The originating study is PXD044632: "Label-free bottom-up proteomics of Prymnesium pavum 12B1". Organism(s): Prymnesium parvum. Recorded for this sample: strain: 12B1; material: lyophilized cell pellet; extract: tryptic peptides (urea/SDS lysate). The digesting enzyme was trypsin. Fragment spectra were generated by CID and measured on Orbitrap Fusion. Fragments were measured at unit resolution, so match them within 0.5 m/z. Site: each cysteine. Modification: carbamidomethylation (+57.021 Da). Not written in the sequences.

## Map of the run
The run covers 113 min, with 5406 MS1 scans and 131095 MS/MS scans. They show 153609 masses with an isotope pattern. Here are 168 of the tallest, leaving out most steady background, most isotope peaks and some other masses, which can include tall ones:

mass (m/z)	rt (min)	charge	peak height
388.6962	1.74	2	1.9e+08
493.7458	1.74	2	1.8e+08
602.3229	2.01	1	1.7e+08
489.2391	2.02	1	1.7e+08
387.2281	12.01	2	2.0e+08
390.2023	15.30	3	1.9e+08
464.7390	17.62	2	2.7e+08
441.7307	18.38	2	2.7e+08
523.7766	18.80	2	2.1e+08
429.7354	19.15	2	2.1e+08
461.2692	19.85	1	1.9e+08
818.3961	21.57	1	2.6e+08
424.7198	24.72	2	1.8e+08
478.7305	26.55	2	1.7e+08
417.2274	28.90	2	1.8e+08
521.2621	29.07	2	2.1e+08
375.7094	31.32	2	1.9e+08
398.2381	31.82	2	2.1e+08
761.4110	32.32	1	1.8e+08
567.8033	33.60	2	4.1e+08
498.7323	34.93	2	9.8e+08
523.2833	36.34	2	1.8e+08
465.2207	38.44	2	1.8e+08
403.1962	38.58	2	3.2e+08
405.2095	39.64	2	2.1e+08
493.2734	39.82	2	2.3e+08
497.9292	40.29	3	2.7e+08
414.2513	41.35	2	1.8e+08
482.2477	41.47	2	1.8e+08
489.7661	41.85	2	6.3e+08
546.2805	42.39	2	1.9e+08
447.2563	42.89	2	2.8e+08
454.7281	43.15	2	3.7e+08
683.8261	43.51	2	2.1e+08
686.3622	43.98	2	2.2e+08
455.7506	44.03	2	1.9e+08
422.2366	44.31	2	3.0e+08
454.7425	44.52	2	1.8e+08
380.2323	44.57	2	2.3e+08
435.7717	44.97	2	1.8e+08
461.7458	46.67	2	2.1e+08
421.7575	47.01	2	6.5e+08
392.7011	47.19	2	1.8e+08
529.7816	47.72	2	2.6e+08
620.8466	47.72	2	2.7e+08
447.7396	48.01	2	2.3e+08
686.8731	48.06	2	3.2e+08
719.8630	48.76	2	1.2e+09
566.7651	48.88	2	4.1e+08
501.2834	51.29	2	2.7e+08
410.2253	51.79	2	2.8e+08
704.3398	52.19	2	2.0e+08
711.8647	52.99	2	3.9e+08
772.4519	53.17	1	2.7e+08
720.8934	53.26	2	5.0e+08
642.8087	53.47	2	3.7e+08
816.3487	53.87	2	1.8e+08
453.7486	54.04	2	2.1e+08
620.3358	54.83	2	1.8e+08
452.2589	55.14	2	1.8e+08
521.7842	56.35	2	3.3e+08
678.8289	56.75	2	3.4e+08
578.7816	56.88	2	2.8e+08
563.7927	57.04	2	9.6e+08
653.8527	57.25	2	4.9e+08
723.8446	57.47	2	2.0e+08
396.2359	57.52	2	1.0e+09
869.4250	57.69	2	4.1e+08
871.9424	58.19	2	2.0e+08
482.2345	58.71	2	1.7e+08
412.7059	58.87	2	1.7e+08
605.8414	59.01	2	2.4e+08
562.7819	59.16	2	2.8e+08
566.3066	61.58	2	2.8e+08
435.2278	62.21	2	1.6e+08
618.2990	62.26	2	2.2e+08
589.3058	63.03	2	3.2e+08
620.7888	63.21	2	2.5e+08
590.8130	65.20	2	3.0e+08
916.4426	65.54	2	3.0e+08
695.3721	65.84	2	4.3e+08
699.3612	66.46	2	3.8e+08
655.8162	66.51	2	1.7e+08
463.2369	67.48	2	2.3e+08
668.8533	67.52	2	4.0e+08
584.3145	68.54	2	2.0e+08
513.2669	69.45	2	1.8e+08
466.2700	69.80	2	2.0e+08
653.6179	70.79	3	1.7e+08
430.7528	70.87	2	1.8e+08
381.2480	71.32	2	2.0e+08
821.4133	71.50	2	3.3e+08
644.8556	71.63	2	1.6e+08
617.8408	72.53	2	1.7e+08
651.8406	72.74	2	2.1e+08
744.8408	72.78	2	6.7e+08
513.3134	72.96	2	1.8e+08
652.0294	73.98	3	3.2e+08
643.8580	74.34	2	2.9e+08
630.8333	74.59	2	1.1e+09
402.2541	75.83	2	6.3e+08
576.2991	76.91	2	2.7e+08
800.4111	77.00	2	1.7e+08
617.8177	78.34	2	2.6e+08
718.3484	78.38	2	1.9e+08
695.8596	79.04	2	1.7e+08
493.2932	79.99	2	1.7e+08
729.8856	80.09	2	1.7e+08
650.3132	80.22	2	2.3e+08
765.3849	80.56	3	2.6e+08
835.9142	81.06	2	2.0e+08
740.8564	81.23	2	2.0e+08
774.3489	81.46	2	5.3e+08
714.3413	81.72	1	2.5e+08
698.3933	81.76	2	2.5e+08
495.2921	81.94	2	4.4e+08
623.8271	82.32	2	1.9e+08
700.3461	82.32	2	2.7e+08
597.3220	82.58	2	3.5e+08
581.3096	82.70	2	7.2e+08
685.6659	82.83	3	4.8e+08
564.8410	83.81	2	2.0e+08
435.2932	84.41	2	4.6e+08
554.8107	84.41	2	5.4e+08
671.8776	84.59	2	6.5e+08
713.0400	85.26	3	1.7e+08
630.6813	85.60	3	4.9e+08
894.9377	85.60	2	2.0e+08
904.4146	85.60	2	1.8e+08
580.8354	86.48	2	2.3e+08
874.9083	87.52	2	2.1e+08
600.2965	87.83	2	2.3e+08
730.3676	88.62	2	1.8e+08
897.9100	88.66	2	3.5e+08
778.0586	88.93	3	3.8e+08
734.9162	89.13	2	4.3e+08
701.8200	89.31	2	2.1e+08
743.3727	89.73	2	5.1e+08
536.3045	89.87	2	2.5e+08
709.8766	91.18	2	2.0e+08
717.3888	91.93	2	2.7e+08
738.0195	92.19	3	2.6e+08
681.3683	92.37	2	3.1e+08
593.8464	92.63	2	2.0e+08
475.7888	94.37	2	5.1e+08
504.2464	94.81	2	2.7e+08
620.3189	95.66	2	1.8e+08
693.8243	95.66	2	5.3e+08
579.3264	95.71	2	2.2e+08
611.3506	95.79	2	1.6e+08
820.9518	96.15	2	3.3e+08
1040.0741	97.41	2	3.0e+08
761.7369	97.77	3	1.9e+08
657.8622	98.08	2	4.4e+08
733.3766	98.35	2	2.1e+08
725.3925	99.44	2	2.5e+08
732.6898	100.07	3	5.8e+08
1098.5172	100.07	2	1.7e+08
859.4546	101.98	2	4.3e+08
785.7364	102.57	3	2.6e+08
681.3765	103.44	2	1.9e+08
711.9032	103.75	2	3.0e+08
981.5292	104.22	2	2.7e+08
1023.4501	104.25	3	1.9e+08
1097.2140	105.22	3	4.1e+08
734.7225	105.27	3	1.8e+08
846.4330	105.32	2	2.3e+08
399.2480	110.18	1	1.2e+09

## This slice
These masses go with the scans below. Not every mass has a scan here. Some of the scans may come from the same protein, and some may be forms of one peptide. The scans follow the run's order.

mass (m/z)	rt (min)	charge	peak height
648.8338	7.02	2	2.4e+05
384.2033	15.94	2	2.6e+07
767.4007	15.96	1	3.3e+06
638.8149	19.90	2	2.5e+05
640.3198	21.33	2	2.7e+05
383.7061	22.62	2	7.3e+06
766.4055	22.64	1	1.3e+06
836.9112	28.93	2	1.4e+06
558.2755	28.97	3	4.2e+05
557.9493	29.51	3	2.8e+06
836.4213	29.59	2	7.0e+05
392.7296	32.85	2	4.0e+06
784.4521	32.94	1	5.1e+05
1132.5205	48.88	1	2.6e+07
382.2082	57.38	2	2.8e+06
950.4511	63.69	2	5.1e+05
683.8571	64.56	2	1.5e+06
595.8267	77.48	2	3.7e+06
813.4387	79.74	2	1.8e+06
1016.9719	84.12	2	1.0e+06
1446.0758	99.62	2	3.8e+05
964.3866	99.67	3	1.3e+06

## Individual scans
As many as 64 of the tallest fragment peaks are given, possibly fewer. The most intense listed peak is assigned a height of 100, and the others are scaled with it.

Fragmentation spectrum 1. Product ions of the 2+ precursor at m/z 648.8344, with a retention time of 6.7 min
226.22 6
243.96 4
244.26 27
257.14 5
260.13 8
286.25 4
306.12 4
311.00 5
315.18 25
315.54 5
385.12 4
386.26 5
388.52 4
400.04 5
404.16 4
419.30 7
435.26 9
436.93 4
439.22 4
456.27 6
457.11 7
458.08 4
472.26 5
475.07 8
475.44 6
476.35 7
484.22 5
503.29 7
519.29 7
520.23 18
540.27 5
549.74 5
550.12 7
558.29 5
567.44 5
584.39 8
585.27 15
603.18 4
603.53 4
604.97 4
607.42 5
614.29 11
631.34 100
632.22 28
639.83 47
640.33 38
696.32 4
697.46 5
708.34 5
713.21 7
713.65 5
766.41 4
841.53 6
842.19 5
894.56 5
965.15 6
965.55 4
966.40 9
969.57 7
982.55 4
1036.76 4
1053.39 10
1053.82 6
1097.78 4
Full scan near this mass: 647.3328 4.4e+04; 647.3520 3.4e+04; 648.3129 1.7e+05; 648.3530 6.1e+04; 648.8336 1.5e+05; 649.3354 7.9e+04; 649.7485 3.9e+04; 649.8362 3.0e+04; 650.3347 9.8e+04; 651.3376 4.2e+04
Ion assignments: 244.26 [y2], 315.18 [y3], 386.26 [y4], 457.11 [y5], 585.27 [y6], 841.53 [y8], 969.57 [y9], 456.27 [b4], 584.39 [b5], 982.55 [b9], 1053.39 [b10], 226.22 [y2-H2O], 696.32 [y7-NH3], 311.00 [b3-NH3], 965.55 [b9-NH3], 639.83 [prec-H2O++]
Leading candidate: QAQQQQQAAAPK
Match probability: 99%
Source protein: Thioredoxin domain-containing protein (AB1Y20_003364, A0AB34JDV6)

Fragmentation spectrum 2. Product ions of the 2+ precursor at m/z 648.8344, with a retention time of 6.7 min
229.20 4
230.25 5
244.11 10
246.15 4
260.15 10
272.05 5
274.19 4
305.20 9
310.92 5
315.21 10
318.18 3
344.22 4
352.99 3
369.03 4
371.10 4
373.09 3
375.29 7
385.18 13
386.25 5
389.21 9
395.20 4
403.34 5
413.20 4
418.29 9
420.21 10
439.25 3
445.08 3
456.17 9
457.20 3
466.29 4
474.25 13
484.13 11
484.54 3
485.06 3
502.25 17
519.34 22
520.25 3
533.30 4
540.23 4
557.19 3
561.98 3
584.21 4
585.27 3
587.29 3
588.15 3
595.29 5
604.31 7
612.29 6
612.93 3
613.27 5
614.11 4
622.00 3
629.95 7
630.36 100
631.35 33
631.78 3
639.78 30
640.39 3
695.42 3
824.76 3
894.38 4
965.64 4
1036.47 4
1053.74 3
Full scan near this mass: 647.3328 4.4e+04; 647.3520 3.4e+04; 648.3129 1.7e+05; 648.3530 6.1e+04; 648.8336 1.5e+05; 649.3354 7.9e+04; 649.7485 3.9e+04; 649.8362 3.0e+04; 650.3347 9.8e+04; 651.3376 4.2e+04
Same precursor as scan 1 and at about the same time. Recurring here: that scan's b4, b5, y2 and y3.
Ion assignments: 244.11 [y2], 315.21 [y3], 456.17 [b4], 584.21 [b5], 894.38 [b8-NH3], 1036.47 [b10-NH3], 639.78 [prec-H2O++]
Leading candidate: QAQQQQQAAAPK
Match probability: 99%
Source protein: Thioredoxin domain-containing protein (AB1Y20_003364, A0AB34JDV6)

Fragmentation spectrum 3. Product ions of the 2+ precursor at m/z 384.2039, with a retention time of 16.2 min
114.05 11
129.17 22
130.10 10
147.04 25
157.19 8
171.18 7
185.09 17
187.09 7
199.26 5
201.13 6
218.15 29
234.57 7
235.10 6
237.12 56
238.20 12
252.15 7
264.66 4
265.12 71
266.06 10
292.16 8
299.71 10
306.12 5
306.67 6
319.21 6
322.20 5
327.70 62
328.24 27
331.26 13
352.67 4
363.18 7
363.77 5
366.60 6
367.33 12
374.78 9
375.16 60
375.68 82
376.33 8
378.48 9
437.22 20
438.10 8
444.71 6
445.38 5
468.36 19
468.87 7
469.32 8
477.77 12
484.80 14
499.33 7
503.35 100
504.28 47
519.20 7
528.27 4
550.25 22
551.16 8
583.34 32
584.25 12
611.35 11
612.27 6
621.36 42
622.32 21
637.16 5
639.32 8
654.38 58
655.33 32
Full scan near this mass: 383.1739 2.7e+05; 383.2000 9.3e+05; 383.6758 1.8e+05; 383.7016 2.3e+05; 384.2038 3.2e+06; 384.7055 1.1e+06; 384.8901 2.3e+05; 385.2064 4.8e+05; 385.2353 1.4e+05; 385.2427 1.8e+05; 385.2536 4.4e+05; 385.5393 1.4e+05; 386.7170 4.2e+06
Ion assignments: 147.04 [y1], 218.15 [y2], 331.26 [y3], 468.36 [y4], 583.34 [y5], 292.16 [y5++], 654.38 [y6], 327.70 [y6++], 114.05 [b1], 185.09 [b2], 437.22 [b4], 550.25 [b5], 621.36 [b6], 129.17 [y1-H2O], 201.13 [y2-NH3], 157.19 [a2], 375.68 [prec-H2O++], 438.10 [b4 isotope], 551.16 [b5 isotope], 584.25 [y5 isotope], 622.32 [b6 isotope], 655.33 [y6 isotope]
Leading candidate: (ac)-AADHIAK
Match probability: 99%
Source protein: Peptidylprolyl isomerase (AB1Y20_022753, A0AB34JIT5)

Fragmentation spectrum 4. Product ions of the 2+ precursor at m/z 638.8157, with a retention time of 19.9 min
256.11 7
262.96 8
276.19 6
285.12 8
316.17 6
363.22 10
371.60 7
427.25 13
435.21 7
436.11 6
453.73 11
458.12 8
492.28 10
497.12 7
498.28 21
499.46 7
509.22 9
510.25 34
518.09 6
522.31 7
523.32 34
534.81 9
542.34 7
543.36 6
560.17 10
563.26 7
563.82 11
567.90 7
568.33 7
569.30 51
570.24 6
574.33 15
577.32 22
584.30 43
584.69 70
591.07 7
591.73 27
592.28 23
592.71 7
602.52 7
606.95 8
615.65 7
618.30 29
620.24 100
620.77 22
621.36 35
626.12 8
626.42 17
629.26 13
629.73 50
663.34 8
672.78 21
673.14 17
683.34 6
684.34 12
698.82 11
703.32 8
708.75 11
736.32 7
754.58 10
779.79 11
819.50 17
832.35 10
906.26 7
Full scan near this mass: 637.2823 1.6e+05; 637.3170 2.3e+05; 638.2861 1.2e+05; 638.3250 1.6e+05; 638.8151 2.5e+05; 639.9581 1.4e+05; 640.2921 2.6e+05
Ion assignments: nothing assigned
Leading candidate: unassigned

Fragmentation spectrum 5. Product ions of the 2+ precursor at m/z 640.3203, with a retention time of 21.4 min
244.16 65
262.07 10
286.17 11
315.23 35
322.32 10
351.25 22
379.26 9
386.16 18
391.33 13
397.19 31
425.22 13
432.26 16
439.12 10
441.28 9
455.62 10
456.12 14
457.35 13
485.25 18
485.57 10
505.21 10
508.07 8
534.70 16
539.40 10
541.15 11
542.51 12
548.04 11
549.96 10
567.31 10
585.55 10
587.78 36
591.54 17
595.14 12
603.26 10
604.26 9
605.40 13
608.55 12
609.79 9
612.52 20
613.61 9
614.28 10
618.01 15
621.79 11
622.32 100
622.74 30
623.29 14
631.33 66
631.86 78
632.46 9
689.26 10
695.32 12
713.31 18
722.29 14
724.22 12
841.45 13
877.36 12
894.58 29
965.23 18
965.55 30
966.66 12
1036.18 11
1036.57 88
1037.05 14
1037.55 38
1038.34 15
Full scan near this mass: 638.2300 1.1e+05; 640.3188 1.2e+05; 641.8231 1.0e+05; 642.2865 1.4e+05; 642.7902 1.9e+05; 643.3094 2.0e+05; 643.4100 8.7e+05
Against scan 1, the neutral mass is about 17.03 Da lighter. The peaks in common include scan 1's y2, y3, y4 and y8. Moved by the same mass: scan 1's b4 to 439.12, b5 to 567.31, b9 to 965.55, b10 to 1036.57.
Ion assignments: 244.16 [y2], 315.23 [y3], 386.16 [y4], 713.31 [y7], 841.45 [y8], 485.25 [y9++], 439.12 [b4], 567.31 [b5], 695.32 [b6], 894.58 [b8], 965.55 [b9], 1036.57 [b10], 877.36 [b8-NH3], 631.33 [prec-H2O++], 966.66 [b9 isotope]
Leading candidate: (pyro)-QAQQQQQAAAPK
Match probability: 99%
Source protein: Thioredoxin domain-containing protein (AB1Y20_003364, A0AB34JDV6)

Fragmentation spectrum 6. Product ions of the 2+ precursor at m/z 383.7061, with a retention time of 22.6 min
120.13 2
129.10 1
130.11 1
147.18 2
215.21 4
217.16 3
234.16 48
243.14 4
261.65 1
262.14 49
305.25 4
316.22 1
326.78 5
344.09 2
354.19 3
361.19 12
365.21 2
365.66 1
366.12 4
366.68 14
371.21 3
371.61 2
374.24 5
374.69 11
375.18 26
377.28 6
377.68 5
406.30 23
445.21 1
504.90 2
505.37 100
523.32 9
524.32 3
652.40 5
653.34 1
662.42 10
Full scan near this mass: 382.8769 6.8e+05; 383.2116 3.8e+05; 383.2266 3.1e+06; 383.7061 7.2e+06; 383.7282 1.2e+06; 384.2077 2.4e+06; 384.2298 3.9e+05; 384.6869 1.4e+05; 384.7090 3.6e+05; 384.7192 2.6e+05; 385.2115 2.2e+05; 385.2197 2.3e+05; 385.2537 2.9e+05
Ion assignments: 147.18 [y1], 305.25 [y3], 406.30 [y4], 505.37 [y5], 652.40 [y6], 326.78 [y6++], 262.14 [b2], 361.19 [b3], 344.09 [b3-NH3], 234.16 [a2], 374.69 [prec-H2O++], 120.13 [imm. F], 653.34 [y6 isotope]
Leading candidate: NFVTSAK
Match probability: 99%
Source protein: Uric acid-xanthine permease (AB1Y20_021049, A0AB34JK83)

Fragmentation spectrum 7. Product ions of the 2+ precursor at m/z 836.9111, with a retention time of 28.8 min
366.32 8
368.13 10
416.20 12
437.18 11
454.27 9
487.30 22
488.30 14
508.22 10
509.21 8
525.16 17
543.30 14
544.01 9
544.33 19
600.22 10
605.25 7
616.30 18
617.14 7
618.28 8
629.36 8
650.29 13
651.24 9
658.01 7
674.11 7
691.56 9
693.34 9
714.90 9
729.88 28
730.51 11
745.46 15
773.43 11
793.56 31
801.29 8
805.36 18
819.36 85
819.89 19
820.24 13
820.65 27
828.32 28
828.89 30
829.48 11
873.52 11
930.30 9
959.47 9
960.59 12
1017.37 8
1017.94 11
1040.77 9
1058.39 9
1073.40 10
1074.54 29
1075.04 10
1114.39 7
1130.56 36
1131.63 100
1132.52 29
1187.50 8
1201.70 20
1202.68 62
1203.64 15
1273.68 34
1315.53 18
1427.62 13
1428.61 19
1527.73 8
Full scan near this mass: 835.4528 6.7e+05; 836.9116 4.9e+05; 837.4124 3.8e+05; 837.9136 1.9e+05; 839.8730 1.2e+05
Ion assignments: 487.30 [y4], 616.30 [y5], 959.47 [y8], 1073.40 [y10], 1130.56 [y11], 1201.70 [y12], 793.56 [y16++], 543.30 [b6], 600.22 [b7], 801.29 [b10], 1427.62 [b15], 454.27 [b5-H2O], 525.16 [b6-H2O], 629.36 [a8], 828.89 [prec-NH3++], 617.14 [y5 isotope]
Leading candidate: SQGQAAGGGSQQEQLVK
Match probability: 99%
Source protein: Thioredoxin domain-containing protein (AB1Y20_003364, A0AB34JDV6)

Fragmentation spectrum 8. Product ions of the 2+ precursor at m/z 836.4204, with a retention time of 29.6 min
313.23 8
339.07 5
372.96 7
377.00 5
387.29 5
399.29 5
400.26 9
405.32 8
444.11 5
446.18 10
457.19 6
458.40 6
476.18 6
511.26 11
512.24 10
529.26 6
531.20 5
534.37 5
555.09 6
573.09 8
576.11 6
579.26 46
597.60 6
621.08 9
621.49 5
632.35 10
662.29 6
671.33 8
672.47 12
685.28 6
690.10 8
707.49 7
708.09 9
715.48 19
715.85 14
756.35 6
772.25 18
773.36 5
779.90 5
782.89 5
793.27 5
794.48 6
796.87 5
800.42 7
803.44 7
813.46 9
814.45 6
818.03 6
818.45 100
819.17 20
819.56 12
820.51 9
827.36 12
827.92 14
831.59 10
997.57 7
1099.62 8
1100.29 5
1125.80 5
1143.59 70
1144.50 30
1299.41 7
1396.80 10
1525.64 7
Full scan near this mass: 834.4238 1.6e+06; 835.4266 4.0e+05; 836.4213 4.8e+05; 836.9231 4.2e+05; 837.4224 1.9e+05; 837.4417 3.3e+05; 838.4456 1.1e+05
Ion assignments: 405.32 [y3], 534.37 [y4], 621.08 [y5], 831.59 [y7], 1143.59 [y10], 715.48 [y13++], 779.90 [y14++], 529.26 [b5], 1396.80 [b13], 1525.64 [b14], 387.29 [y3-H2O], 511.26 [b5-H2O], 813.46 [y7-H2O or a8], 827.36 [prec-H2O++], 1144.50 [y10 isotope]
Leading candidate: LEGTQPSKPLSEEEK
Match probability: 99%
Source protein: Uncharacterized protein (AB1Y20_011270, A0AB34IP31)

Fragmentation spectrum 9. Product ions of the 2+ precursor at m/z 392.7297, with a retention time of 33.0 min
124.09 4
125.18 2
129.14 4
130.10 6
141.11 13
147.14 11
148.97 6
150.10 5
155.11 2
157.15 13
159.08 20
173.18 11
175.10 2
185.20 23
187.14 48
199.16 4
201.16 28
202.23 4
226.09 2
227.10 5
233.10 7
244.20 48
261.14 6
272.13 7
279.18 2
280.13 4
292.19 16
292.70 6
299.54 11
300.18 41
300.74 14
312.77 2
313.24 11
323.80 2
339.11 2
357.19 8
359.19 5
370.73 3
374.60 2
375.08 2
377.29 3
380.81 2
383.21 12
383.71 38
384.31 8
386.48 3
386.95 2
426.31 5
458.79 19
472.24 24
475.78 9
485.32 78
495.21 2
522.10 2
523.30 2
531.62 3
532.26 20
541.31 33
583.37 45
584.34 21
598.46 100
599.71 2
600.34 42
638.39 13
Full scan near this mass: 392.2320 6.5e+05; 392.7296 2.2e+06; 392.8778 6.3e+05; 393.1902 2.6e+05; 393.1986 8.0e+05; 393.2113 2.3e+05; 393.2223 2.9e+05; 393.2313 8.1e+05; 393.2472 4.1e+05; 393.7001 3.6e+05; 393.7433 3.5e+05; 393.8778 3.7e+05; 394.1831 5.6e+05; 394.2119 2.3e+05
Ion assignments: 147.14 [y1], 244.20 [y2], 359.19 [y3], 472.24 [y4], 600.34 [y5], 300.74 [y5++], 357.19 [y6++], 185.20 [b2], 313.24 [b3], 426.31 [b4], 541.31 [b5], 638.39 [b6], 129.14 [y1-H2O], 130.10 [y1-NH3], 583.37 [y5-NH3], 157.15 [a2], 383.71 [prec-H2O++], 584.34 [y5-NH3 isotope]
Leading candidate: ALQIDPK
Match probability: 99%
Source protein: Peptidylprolyl isomerase (AB1Y20_022753, A0AB34JIT5)

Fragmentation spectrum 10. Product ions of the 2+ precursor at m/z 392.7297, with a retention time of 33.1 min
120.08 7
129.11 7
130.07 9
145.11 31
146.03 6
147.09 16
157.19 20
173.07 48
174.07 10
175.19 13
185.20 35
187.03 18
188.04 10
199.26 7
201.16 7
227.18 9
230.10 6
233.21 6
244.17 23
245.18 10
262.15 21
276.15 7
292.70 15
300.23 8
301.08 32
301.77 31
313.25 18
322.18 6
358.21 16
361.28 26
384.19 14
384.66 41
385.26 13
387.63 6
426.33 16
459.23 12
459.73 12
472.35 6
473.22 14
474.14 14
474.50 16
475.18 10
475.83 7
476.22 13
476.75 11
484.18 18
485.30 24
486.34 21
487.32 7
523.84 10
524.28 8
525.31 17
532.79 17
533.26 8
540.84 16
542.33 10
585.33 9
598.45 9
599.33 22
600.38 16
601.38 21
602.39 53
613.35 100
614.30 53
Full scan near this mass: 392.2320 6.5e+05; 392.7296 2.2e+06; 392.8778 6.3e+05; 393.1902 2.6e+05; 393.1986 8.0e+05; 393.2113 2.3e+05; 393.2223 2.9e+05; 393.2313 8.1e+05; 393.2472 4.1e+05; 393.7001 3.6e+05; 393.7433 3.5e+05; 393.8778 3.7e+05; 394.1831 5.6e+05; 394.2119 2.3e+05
The same precursor as scan 9 and at about the same time. The peaks in common include that scan's b2, b3, b4, y1, y2, y4, y5 and y5++.
Ion assignments: 147.09 [y1], 244.17 [y2], 472.35 [y4], 600.38 [y5], 301.08 [y5++], 185.20 [b2], 313.25 [b3], 426.33 [b4], 129.11 [y1-H2O], 227.18 [y2-NH3], 524.28 [b5-NH3], 157.19 [a2]
Leading candidate: ALQIDPK
Match probability: 85%
Runners-up: something unlisted - 15%
Source protein: Peptidylprolyl isomerase (AB1Y20_022753, A0AB34JIT5)

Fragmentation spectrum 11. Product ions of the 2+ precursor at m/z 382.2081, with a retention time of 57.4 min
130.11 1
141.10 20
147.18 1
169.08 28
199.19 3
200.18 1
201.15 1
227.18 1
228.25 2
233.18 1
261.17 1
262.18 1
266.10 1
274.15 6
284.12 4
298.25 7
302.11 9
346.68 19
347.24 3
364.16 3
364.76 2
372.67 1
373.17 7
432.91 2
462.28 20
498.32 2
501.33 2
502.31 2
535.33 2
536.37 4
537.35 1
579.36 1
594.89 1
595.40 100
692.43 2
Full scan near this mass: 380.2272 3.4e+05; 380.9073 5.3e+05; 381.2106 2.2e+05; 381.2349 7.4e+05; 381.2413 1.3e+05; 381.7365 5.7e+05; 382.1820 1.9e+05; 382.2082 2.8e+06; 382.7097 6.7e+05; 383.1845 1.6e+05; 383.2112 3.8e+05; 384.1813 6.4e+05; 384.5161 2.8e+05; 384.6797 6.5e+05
Ion assignments: 147.18 [y1], 498.32 [y4], 595.40 [y5], 298.25 [y5++], 346.68 [y6++], 169.08 [b2], 141.10 [a2], 373.17 [prec-H2O++]
Leading candidate: APPFFGK
Match probability: 98%
Source protein: Uric acid-xanthine permease (AB1Y20_021049, A0AB34JK83)

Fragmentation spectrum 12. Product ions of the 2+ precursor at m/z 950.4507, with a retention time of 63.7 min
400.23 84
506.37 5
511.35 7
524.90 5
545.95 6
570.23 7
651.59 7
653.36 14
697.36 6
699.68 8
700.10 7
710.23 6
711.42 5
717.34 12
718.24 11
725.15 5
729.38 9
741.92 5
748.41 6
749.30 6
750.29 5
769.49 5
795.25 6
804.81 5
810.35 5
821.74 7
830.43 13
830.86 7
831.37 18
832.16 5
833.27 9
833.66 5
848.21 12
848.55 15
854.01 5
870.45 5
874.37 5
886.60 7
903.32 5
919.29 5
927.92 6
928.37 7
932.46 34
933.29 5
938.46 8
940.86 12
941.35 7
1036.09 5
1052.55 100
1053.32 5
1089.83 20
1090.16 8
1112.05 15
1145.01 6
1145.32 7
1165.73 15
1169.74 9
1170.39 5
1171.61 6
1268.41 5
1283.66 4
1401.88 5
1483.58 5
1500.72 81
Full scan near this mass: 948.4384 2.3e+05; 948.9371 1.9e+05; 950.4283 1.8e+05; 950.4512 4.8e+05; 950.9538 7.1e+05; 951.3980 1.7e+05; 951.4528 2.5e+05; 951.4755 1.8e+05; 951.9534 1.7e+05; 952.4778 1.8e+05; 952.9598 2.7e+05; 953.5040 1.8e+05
Ion assignments: 400.23 [y3], 570.23 [y5], 1052.55 [y9], 1165.73 [y10], 848.55 [b7], 1500.72 [b13], 810.35 [y7-NH3], 938.46 [y8-NH3], 717.34 [b6-H2O], 830.43 [b7-H2O], 831.37 [b7-NH3], 928.37 [b8-NH3], 1483.58 [b13-NH3]
Leading candidate: MTEMNQIPQEQAVPQR
Match probability: 90%
Source protein: Thioredoxin domain-containing protein (AB1Y20_003364, A0AB34JDV6)

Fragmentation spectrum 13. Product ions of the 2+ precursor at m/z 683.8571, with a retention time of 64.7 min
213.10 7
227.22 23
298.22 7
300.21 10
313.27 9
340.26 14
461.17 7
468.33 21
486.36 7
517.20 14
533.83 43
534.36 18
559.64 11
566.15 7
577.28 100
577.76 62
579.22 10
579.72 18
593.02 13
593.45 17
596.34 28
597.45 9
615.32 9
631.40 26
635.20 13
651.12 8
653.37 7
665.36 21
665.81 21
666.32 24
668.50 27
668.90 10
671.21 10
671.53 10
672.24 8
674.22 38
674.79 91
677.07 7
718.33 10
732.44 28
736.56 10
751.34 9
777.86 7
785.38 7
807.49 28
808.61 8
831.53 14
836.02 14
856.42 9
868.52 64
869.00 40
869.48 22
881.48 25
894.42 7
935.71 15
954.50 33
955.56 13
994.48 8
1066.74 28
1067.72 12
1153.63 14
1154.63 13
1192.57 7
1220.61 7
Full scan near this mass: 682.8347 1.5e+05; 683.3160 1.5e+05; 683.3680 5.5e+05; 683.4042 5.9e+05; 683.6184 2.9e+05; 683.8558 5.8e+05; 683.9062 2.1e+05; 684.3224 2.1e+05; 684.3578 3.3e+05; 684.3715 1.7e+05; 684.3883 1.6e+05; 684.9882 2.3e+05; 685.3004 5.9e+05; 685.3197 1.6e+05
Ion assignments: 631.40 [y6], 732.44 [y7], 831.53 [y8], 994.48 [y9], 577.76 [y10++], 213.10 [b2], 635.20 [b5], 736.56 [b6], 894.42 [b8], 1192.57 [b11], 718.33 [b6-H2O], 674.79 [prec-H2O++]
Leading candidate: LVCYVTGTANIR
Match probability: 99%
Source protein: asparagine--tRNA ligase (AB1Y20_013079, A0AB34IL48)

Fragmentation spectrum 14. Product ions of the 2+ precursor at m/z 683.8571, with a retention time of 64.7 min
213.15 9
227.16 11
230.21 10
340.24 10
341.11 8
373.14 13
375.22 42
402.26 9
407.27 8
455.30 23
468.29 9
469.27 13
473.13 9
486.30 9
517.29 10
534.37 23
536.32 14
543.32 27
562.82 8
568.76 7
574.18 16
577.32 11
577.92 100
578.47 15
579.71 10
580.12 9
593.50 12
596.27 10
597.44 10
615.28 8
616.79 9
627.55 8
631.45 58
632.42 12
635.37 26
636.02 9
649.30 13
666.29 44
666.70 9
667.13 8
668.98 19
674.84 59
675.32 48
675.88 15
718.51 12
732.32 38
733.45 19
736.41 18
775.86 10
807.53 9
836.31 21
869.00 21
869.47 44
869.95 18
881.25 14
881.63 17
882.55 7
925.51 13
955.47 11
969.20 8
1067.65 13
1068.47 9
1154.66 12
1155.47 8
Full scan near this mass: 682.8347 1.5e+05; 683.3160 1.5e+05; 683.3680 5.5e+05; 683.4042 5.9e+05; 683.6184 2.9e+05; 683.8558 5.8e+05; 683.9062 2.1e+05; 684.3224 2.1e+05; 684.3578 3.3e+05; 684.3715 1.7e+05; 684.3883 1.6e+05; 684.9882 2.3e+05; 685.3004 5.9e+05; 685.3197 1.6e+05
The same precursor as scan 13 and at about the same time. Recurring here: scan 13's b2, b5, b6, y6, y7 and y10++.
Ion assignments: 402.26 [y3], 473.13 [y4], 574.18 [y5], 631.45 [y6], 732.32 [y7], 1154.66 [y10], 577.92 [y10++], 627.55 [y11++], 213.15 [b2], 373.14 [b3], 536.32 [b4], 635.37 [b5], 736.41 [b6], 455.30 [y4-H2O], 568.76 [y10-H2O++], 718.51 [b6-H2O], 674.84 [prec-H2O++], 632.42 [y6 isotope], 733.45 [y7 isotope], 1155.47 [y10 isotope]
Leading candidate: LVCYVTGTANIR
Match probability: 99%
Source protein: asparagine--tRNA ligase (AB1Y20_013079, A0AB34IL48)

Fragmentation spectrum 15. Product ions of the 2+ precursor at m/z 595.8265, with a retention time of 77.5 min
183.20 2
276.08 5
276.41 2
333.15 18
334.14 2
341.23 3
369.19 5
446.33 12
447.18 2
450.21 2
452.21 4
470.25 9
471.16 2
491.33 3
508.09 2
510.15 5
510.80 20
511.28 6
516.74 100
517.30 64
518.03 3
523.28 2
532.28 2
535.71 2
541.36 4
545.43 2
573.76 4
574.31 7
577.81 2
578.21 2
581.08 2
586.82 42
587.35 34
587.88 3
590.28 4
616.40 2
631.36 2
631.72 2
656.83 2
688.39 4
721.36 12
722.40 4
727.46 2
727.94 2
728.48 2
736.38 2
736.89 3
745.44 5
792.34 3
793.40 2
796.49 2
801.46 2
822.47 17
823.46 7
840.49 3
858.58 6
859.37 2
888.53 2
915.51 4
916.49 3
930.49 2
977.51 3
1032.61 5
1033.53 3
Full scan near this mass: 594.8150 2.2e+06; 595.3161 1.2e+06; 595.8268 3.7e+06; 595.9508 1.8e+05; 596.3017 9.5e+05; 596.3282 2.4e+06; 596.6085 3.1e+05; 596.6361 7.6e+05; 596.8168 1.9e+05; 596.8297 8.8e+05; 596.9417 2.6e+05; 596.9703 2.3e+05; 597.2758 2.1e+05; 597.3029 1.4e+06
Ion assignments: 276.08 [y2], 333.15 [y3], 446.33 [y4], 574.31 [y5], 721.36 [y6], 822.47 [y7], 1032.61 [y9], 516.74 [y9++], 369.19 [b4], 470.25 [b5], 745.44 [b7], 858.58 [b8], 915.51 [b9], 452.21 [b5-H2O], 840.49 [b8-H2O], 341.23 [a4], 586.82 [prec-H2O++], 447.18 [y4 isotope], 471.16 [b5 isotope], 722.40 [y6 isotope], 823.46 [y7 isotope], 1033.53 [y9 isotope]
Leading candidate: GTPITFQLGTR
Match probability: 99%
Source protein: peptidylprolyl isomerase (AB1Y20_021007, A0AB34JH55)

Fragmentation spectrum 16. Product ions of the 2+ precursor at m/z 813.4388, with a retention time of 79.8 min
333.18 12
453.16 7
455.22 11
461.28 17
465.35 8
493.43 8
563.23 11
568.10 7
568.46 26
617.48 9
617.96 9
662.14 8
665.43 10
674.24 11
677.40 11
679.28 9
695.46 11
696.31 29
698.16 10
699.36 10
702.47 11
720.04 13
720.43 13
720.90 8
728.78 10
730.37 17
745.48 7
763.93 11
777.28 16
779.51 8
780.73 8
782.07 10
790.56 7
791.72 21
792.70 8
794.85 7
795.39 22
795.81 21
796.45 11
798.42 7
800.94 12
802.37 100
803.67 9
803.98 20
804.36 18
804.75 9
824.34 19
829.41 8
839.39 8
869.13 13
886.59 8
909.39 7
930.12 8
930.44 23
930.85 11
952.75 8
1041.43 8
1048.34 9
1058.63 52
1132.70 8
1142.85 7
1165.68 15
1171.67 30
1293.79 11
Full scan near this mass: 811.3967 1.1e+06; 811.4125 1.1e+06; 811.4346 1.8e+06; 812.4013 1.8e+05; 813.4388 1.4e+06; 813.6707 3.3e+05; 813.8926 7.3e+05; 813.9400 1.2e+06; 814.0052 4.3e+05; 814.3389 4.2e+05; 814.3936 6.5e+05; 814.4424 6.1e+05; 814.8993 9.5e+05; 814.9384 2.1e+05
Ion assignments: 333.18 [y3], 461.28 [y4], 802.37 [y7], 930.44 [y8], 1058.63 [y9], 1171.67 [y10], 455.22 [b5], 568.46 [b6], 696.31 [b7], 824.34 [b8], 1165.68 [b11], 1293.79 [b12], 1041.43 [y9-NH3], 804.36 [prec-H2O++]
Leading candidate: AAAQLLQQPMLQASR
Match probability: 90%
Source protein: Thioredoxin domain-containing protein (AB1Y20_003364, A0AB34JDV6)

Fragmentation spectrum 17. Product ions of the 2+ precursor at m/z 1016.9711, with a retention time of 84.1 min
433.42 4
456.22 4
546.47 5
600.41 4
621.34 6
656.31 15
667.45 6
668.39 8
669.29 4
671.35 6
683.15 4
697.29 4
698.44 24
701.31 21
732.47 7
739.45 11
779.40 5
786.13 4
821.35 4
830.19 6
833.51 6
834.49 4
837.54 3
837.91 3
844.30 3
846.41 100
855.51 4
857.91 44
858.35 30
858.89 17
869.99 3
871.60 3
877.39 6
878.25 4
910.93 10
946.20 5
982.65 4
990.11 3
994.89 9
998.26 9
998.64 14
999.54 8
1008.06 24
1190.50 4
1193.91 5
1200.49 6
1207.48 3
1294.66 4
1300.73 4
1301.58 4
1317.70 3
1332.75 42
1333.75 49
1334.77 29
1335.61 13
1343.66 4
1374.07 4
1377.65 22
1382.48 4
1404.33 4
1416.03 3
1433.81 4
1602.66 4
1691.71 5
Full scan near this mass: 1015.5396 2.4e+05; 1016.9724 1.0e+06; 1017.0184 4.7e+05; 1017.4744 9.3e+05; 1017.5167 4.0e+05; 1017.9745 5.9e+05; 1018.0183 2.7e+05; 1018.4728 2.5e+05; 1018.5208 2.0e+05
Ion assignments: 433.42 [y4], 546.47 [y5], 732.47 [y6], 833.51 [y7], 1377.65 [y12], 1691.71 [y15], 846.41 [y15++], 910.93 [y16++], 656.31 [b6], 1200.49 [b11], 1008.06 [prec-H2O++], 834.49 [y7 isotope]
Leading candidate: VLEPGCPSCEATWLAQSK
Match probability: 90%
Source protein: Uncharacterized protein (AB1Y20_011270, A0AB34IP31)

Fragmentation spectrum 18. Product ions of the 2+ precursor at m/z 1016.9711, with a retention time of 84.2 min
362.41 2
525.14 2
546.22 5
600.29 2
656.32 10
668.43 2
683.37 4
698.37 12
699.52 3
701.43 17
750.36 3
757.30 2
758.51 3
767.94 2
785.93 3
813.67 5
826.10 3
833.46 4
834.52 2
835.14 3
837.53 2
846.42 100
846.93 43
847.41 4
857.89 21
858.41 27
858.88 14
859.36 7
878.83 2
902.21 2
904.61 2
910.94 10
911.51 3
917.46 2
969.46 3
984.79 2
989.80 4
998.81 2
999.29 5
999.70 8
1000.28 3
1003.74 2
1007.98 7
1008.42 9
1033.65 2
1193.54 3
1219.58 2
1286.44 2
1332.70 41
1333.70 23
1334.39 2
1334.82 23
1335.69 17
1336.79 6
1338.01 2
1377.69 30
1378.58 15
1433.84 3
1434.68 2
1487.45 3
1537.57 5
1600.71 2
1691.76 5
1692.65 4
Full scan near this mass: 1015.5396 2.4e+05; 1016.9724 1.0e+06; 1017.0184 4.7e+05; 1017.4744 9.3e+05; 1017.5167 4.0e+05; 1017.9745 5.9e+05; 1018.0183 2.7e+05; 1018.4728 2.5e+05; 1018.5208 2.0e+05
Same precursor as scan 17 and at about the same time. The peaks in common include that scan's b6, y5, y7, y12, y15, y15++ and y16++.
Ion assignments: 546.22 [y5], 833.46 [y7], 904.61 [y8], 1033.65 [y9], 1193.54 [y10], 1377.69 [y12], 1691.76 [y15], 846.42 [y15++], 910.94 [y16++], 656.32 [b6], 1600.71 [b14], 1007.98 [prec-H2O++], 834.52 [y7 isotope], 1378.58 [y12 isotope], 1692.65 [y15 isotope]
Leading candidate: VLEPGCPSCEATWLAQSK
Match probability: 99%
Source protein: Uncharacterized protein (AB1Y20_011270, A0AB34IP31)

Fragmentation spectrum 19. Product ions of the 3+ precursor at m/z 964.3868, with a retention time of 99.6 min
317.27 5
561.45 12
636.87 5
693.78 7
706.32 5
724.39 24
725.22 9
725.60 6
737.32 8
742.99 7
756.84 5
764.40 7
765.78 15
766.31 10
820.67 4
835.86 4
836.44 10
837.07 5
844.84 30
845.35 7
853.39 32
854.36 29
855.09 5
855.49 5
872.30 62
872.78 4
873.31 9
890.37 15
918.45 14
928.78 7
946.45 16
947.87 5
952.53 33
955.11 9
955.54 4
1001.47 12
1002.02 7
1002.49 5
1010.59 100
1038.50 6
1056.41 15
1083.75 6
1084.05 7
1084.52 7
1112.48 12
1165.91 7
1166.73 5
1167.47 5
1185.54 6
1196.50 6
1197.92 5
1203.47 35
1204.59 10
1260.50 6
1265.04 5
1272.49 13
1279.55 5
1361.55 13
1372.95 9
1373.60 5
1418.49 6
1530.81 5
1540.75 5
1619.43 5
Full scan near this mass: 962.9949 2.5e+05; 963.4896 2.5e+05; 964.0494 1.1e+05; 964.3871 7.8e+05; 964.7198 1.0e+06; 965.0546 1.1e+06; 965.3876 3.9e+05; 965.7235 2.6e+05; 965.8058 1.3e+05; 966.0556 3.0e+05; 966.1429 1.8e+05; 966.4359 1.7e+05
Ion assignments: 317.27 [y3], 561.45 [y5], 724.39 [y6], 853.39 [y7], 952.53 [y8], 1112.48 [y9], 1272.49 [y10], 636.87 [y10++], 693.78 [y11++], 737.32 [y12++], 765.78 [y13++], 844.84 [y15++], 918.45 [y16++], 1010.59 [y18++], 1084.05 [y19++], 1265.04 [y22++], 872.30 [b7], 1056.41 [b9], 1203.47 [b10], 1260.50 [b11], 1361.55 [b12], 1418.49 [b13], 890.37 [b16++], 1165.91 [b20++], 706.32 [y6-H2O], 756.84 [y13-H2O++], 835.86 [y15-H2O++], 1001.47 [y18-H2O++], 1185.54 [b10-H2O], 1372.95 [b24++ or y24-H2O++], 1204.59 [b10 isotope]
Leading candidate: QFSSDCFPSFGTGSNCCVEYDEGLK
Match probability: 98%
Source protein: Uric acid-xanthine permease (AB1Y20_021049, A0AB34JK83)

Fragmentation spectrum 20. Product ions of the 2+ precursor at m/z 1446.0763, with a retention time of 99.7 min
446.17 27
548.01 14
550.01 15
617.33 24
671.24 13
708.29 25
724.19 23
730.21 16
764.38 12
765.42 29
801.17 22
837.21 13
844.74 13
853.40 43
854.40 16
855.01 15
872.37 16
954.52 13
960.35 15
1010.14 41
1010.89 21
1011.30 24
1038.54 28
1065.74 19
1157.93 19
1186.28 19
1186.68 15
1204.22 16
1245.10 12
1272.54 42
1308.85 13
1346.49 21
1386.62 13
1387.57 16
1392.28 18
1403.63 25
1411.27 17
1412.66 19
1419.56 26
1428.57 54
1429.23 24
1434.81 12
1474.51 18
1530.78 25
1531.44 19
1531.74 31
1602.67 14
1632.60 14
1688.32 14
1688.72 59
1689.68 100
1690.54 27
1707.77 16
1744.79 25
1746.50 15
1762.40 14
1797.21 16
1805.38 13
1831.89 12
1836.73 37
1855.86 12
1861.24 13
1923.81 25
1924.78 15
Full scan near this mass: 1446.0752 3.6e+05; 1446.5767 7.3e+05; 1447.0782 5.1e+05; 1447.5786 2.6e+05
Same neutral mass as scan 19, in a different charge state and at about the same time. The peaks in common include scan 19's b7, y6, y7, y10 and y18++.
Ion assignments: 446.17 [y4], 724.19 [y6], 853.40 [y7], 1272.54 [y10], 1386.62 [y11], 1530.78 [y13], 1688.72 [y15], 1010.14 [y18++], 1308.85 [y23++], 872.37 [b7], 708.29 [b6-NH3], 1038.54 [b9-H2O], 1186.28 [b10-NH3], 1602.67 [b15-NH3]
Leading candidate: QFSSDCFPSFGTGSNCCVEYDEGLK
Match probability: 90%
Source protein: Uric acid-xanthine permease (AB1Y20_021049, A0AB34JK83)

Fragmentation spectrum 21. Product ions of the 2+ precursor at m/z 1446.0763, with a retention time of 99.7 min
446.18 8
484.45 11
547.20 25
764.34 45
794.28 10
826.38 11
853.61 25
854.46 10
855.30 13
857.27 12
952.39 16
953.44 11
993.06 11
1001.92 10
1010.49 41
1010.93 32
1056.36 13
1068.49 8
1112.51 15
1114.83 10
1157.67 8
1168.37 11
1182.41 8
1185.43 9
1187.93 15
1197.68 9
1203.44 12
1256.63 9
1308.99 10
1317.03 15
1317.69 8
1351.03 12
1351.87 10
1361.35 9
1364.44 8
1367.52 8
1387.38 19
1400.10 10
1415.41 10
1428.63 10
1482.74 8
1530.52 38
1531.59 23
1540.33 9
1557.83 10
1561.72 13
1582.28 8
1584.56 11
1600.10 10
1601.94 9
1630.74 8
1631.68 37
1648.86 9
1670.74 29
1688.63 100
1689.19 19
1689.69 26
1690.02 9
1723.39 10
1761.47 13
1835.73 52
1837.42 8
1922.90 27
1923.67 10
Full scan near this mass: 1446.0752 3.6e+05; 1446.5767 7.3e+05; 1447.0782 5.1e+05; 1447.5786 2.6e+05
Same precursor as scan 20 and at about the same time. The peaks in common include scan 20's y4, y13, y15, y18++ and y23++.
Ion assignments: 446.18 [y4], 952.39 [y8], 1112.51 [y9], 1530.52 [y13], 1631.68 [y14], 1688.63 [y15], 1835.73 [y16], 1922.90 [y17], 1010.49 [y18++], 1308.99 [y23++], 1056.36 [b9], 1203.44 [b10], 547.20 [b5-H2O], 855.30 [b7-NH3], 1185.43 [b10-H2O], 953.44 [y8 isotope], 1531.59 [y13 isotope]
Leading candidate: QFSSDCFPSFGTGSNCCVEYDEGLK
Match probability: 90%
Source protein: Uric acid-xanthine permease (AB1Y20_021049, A0AB34JK83)

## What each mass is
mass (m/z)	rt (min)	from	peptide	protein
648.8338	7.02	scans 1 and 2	QAQQQQQAAAPK	Thioredoxin domain-containing protein (A0AB34JDV6)
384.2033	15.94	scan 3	(ac)-AADHIAK	Peptidylprolyl isomerase (A0AB34JIT5)
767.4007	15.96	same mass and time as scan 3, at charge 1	(ac)-AADHIAK	Peptidylprolyl isomerase (A0AB34JIT5)
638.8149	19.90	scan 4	no label	-
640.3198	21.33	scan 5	(pyro)-QAQQQQQAAAPK	Thioredoxin domain-containing protein (A0AB34JDV6)
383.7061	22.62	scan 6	NFVTSAK	Uric acid-xanthine permease (A0AB34JK83)
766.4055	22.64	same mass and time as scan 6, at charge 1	NFVTSAK	Uric acid-xanthine permease (A0AB34JK83)
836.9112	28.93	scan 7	SQGQAAGGGSQQEQLVK	Thioredoxin domain-containing protein (A0AB34JDV6)
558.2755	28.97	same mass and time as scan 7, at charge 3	SQGQAAGGGSQQEQLVK	Thioredoxin domain-containing protein (A0AB34JDV6)
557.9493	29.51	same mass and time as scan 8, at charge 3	LEGTQPSKPLSEEEK	Uncharacterized protein (A0AB34IP31)
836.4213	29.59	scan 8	LEGTQPSKPLSEEEK	Uncharacterized protein (A0AB34IP31)
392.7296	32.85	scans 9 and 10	ALQIDPK	Peptidylprolyl isomerase (A0AB34JIT5)
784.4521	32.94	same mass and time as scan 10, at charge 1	ALQIDPK	Peptidylprolyl isomerase (A0AB34JIT5)
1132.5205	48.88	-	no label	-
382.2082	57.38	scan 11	APPFFGK	Uric acid-xanthine permease (A0AB34JK83)
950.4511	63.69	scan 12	MTEMNQIPQEQAVPQR	Thioredoxin domain-containing protein (A0AB34JDV6)
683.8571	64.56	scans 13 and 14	LVCYVTGTANIR	asparagine--tRNA ligase (A0AB34IL48)
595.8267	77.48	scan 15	GTPITFQLGTR	peptidylprolyl isomerase (A0AB34JH55)
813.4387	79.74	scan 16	AAAQLLQQPMLQASR	Thioredoxin domain-containing protein (A0AB34JDV6)
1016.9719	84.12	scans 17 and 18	VLEPGCPSCEATWLAQSK	Uncharacterized protein (A0AB34IP31)
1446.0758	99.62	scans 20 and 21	QFSSDCFPSFGTGSNCCVEYDEGLK	Uric acid-xanthine permease (A0AB34JK83)
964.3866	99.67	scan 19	QFSSDCFPSFGTGSNCCVEYDEGLK	Uric acid-xanthine permease (A0AB34JK83)

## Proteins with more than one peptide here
- Scans 1, 2, 5, 7, 12 and 16: 4 peptides of Thioredoxin domain-containing protein (AB1Y20_003364, A0AB34JDV6). These scans cover residues 56-70, 466-481, 537-548 and 627-643 of its 746 residues.
- Scans 3, 9 and 10: 2 peptides of Peptidylprolyl isomerase (AB1Y20_022753, A0AB34JIT5). These scans cover residues 2-8 and 98-104 of its 242 residues.
- Scans 6, 11, 19, 20 and 21: 3 peptides of Uric acid-xanthine permease (AB1Y20_021049, A0AB34JK83). These scans cover residues 53-59, 331-337 and 599-623 of its 679 residues.
- Scans 8, 17 and 18: 2 peptides of Uncharacterized protein (AB1Y20_011270, A0AB34IP31). These scans cover residues 75-92 and 338-352 of its 426 residues.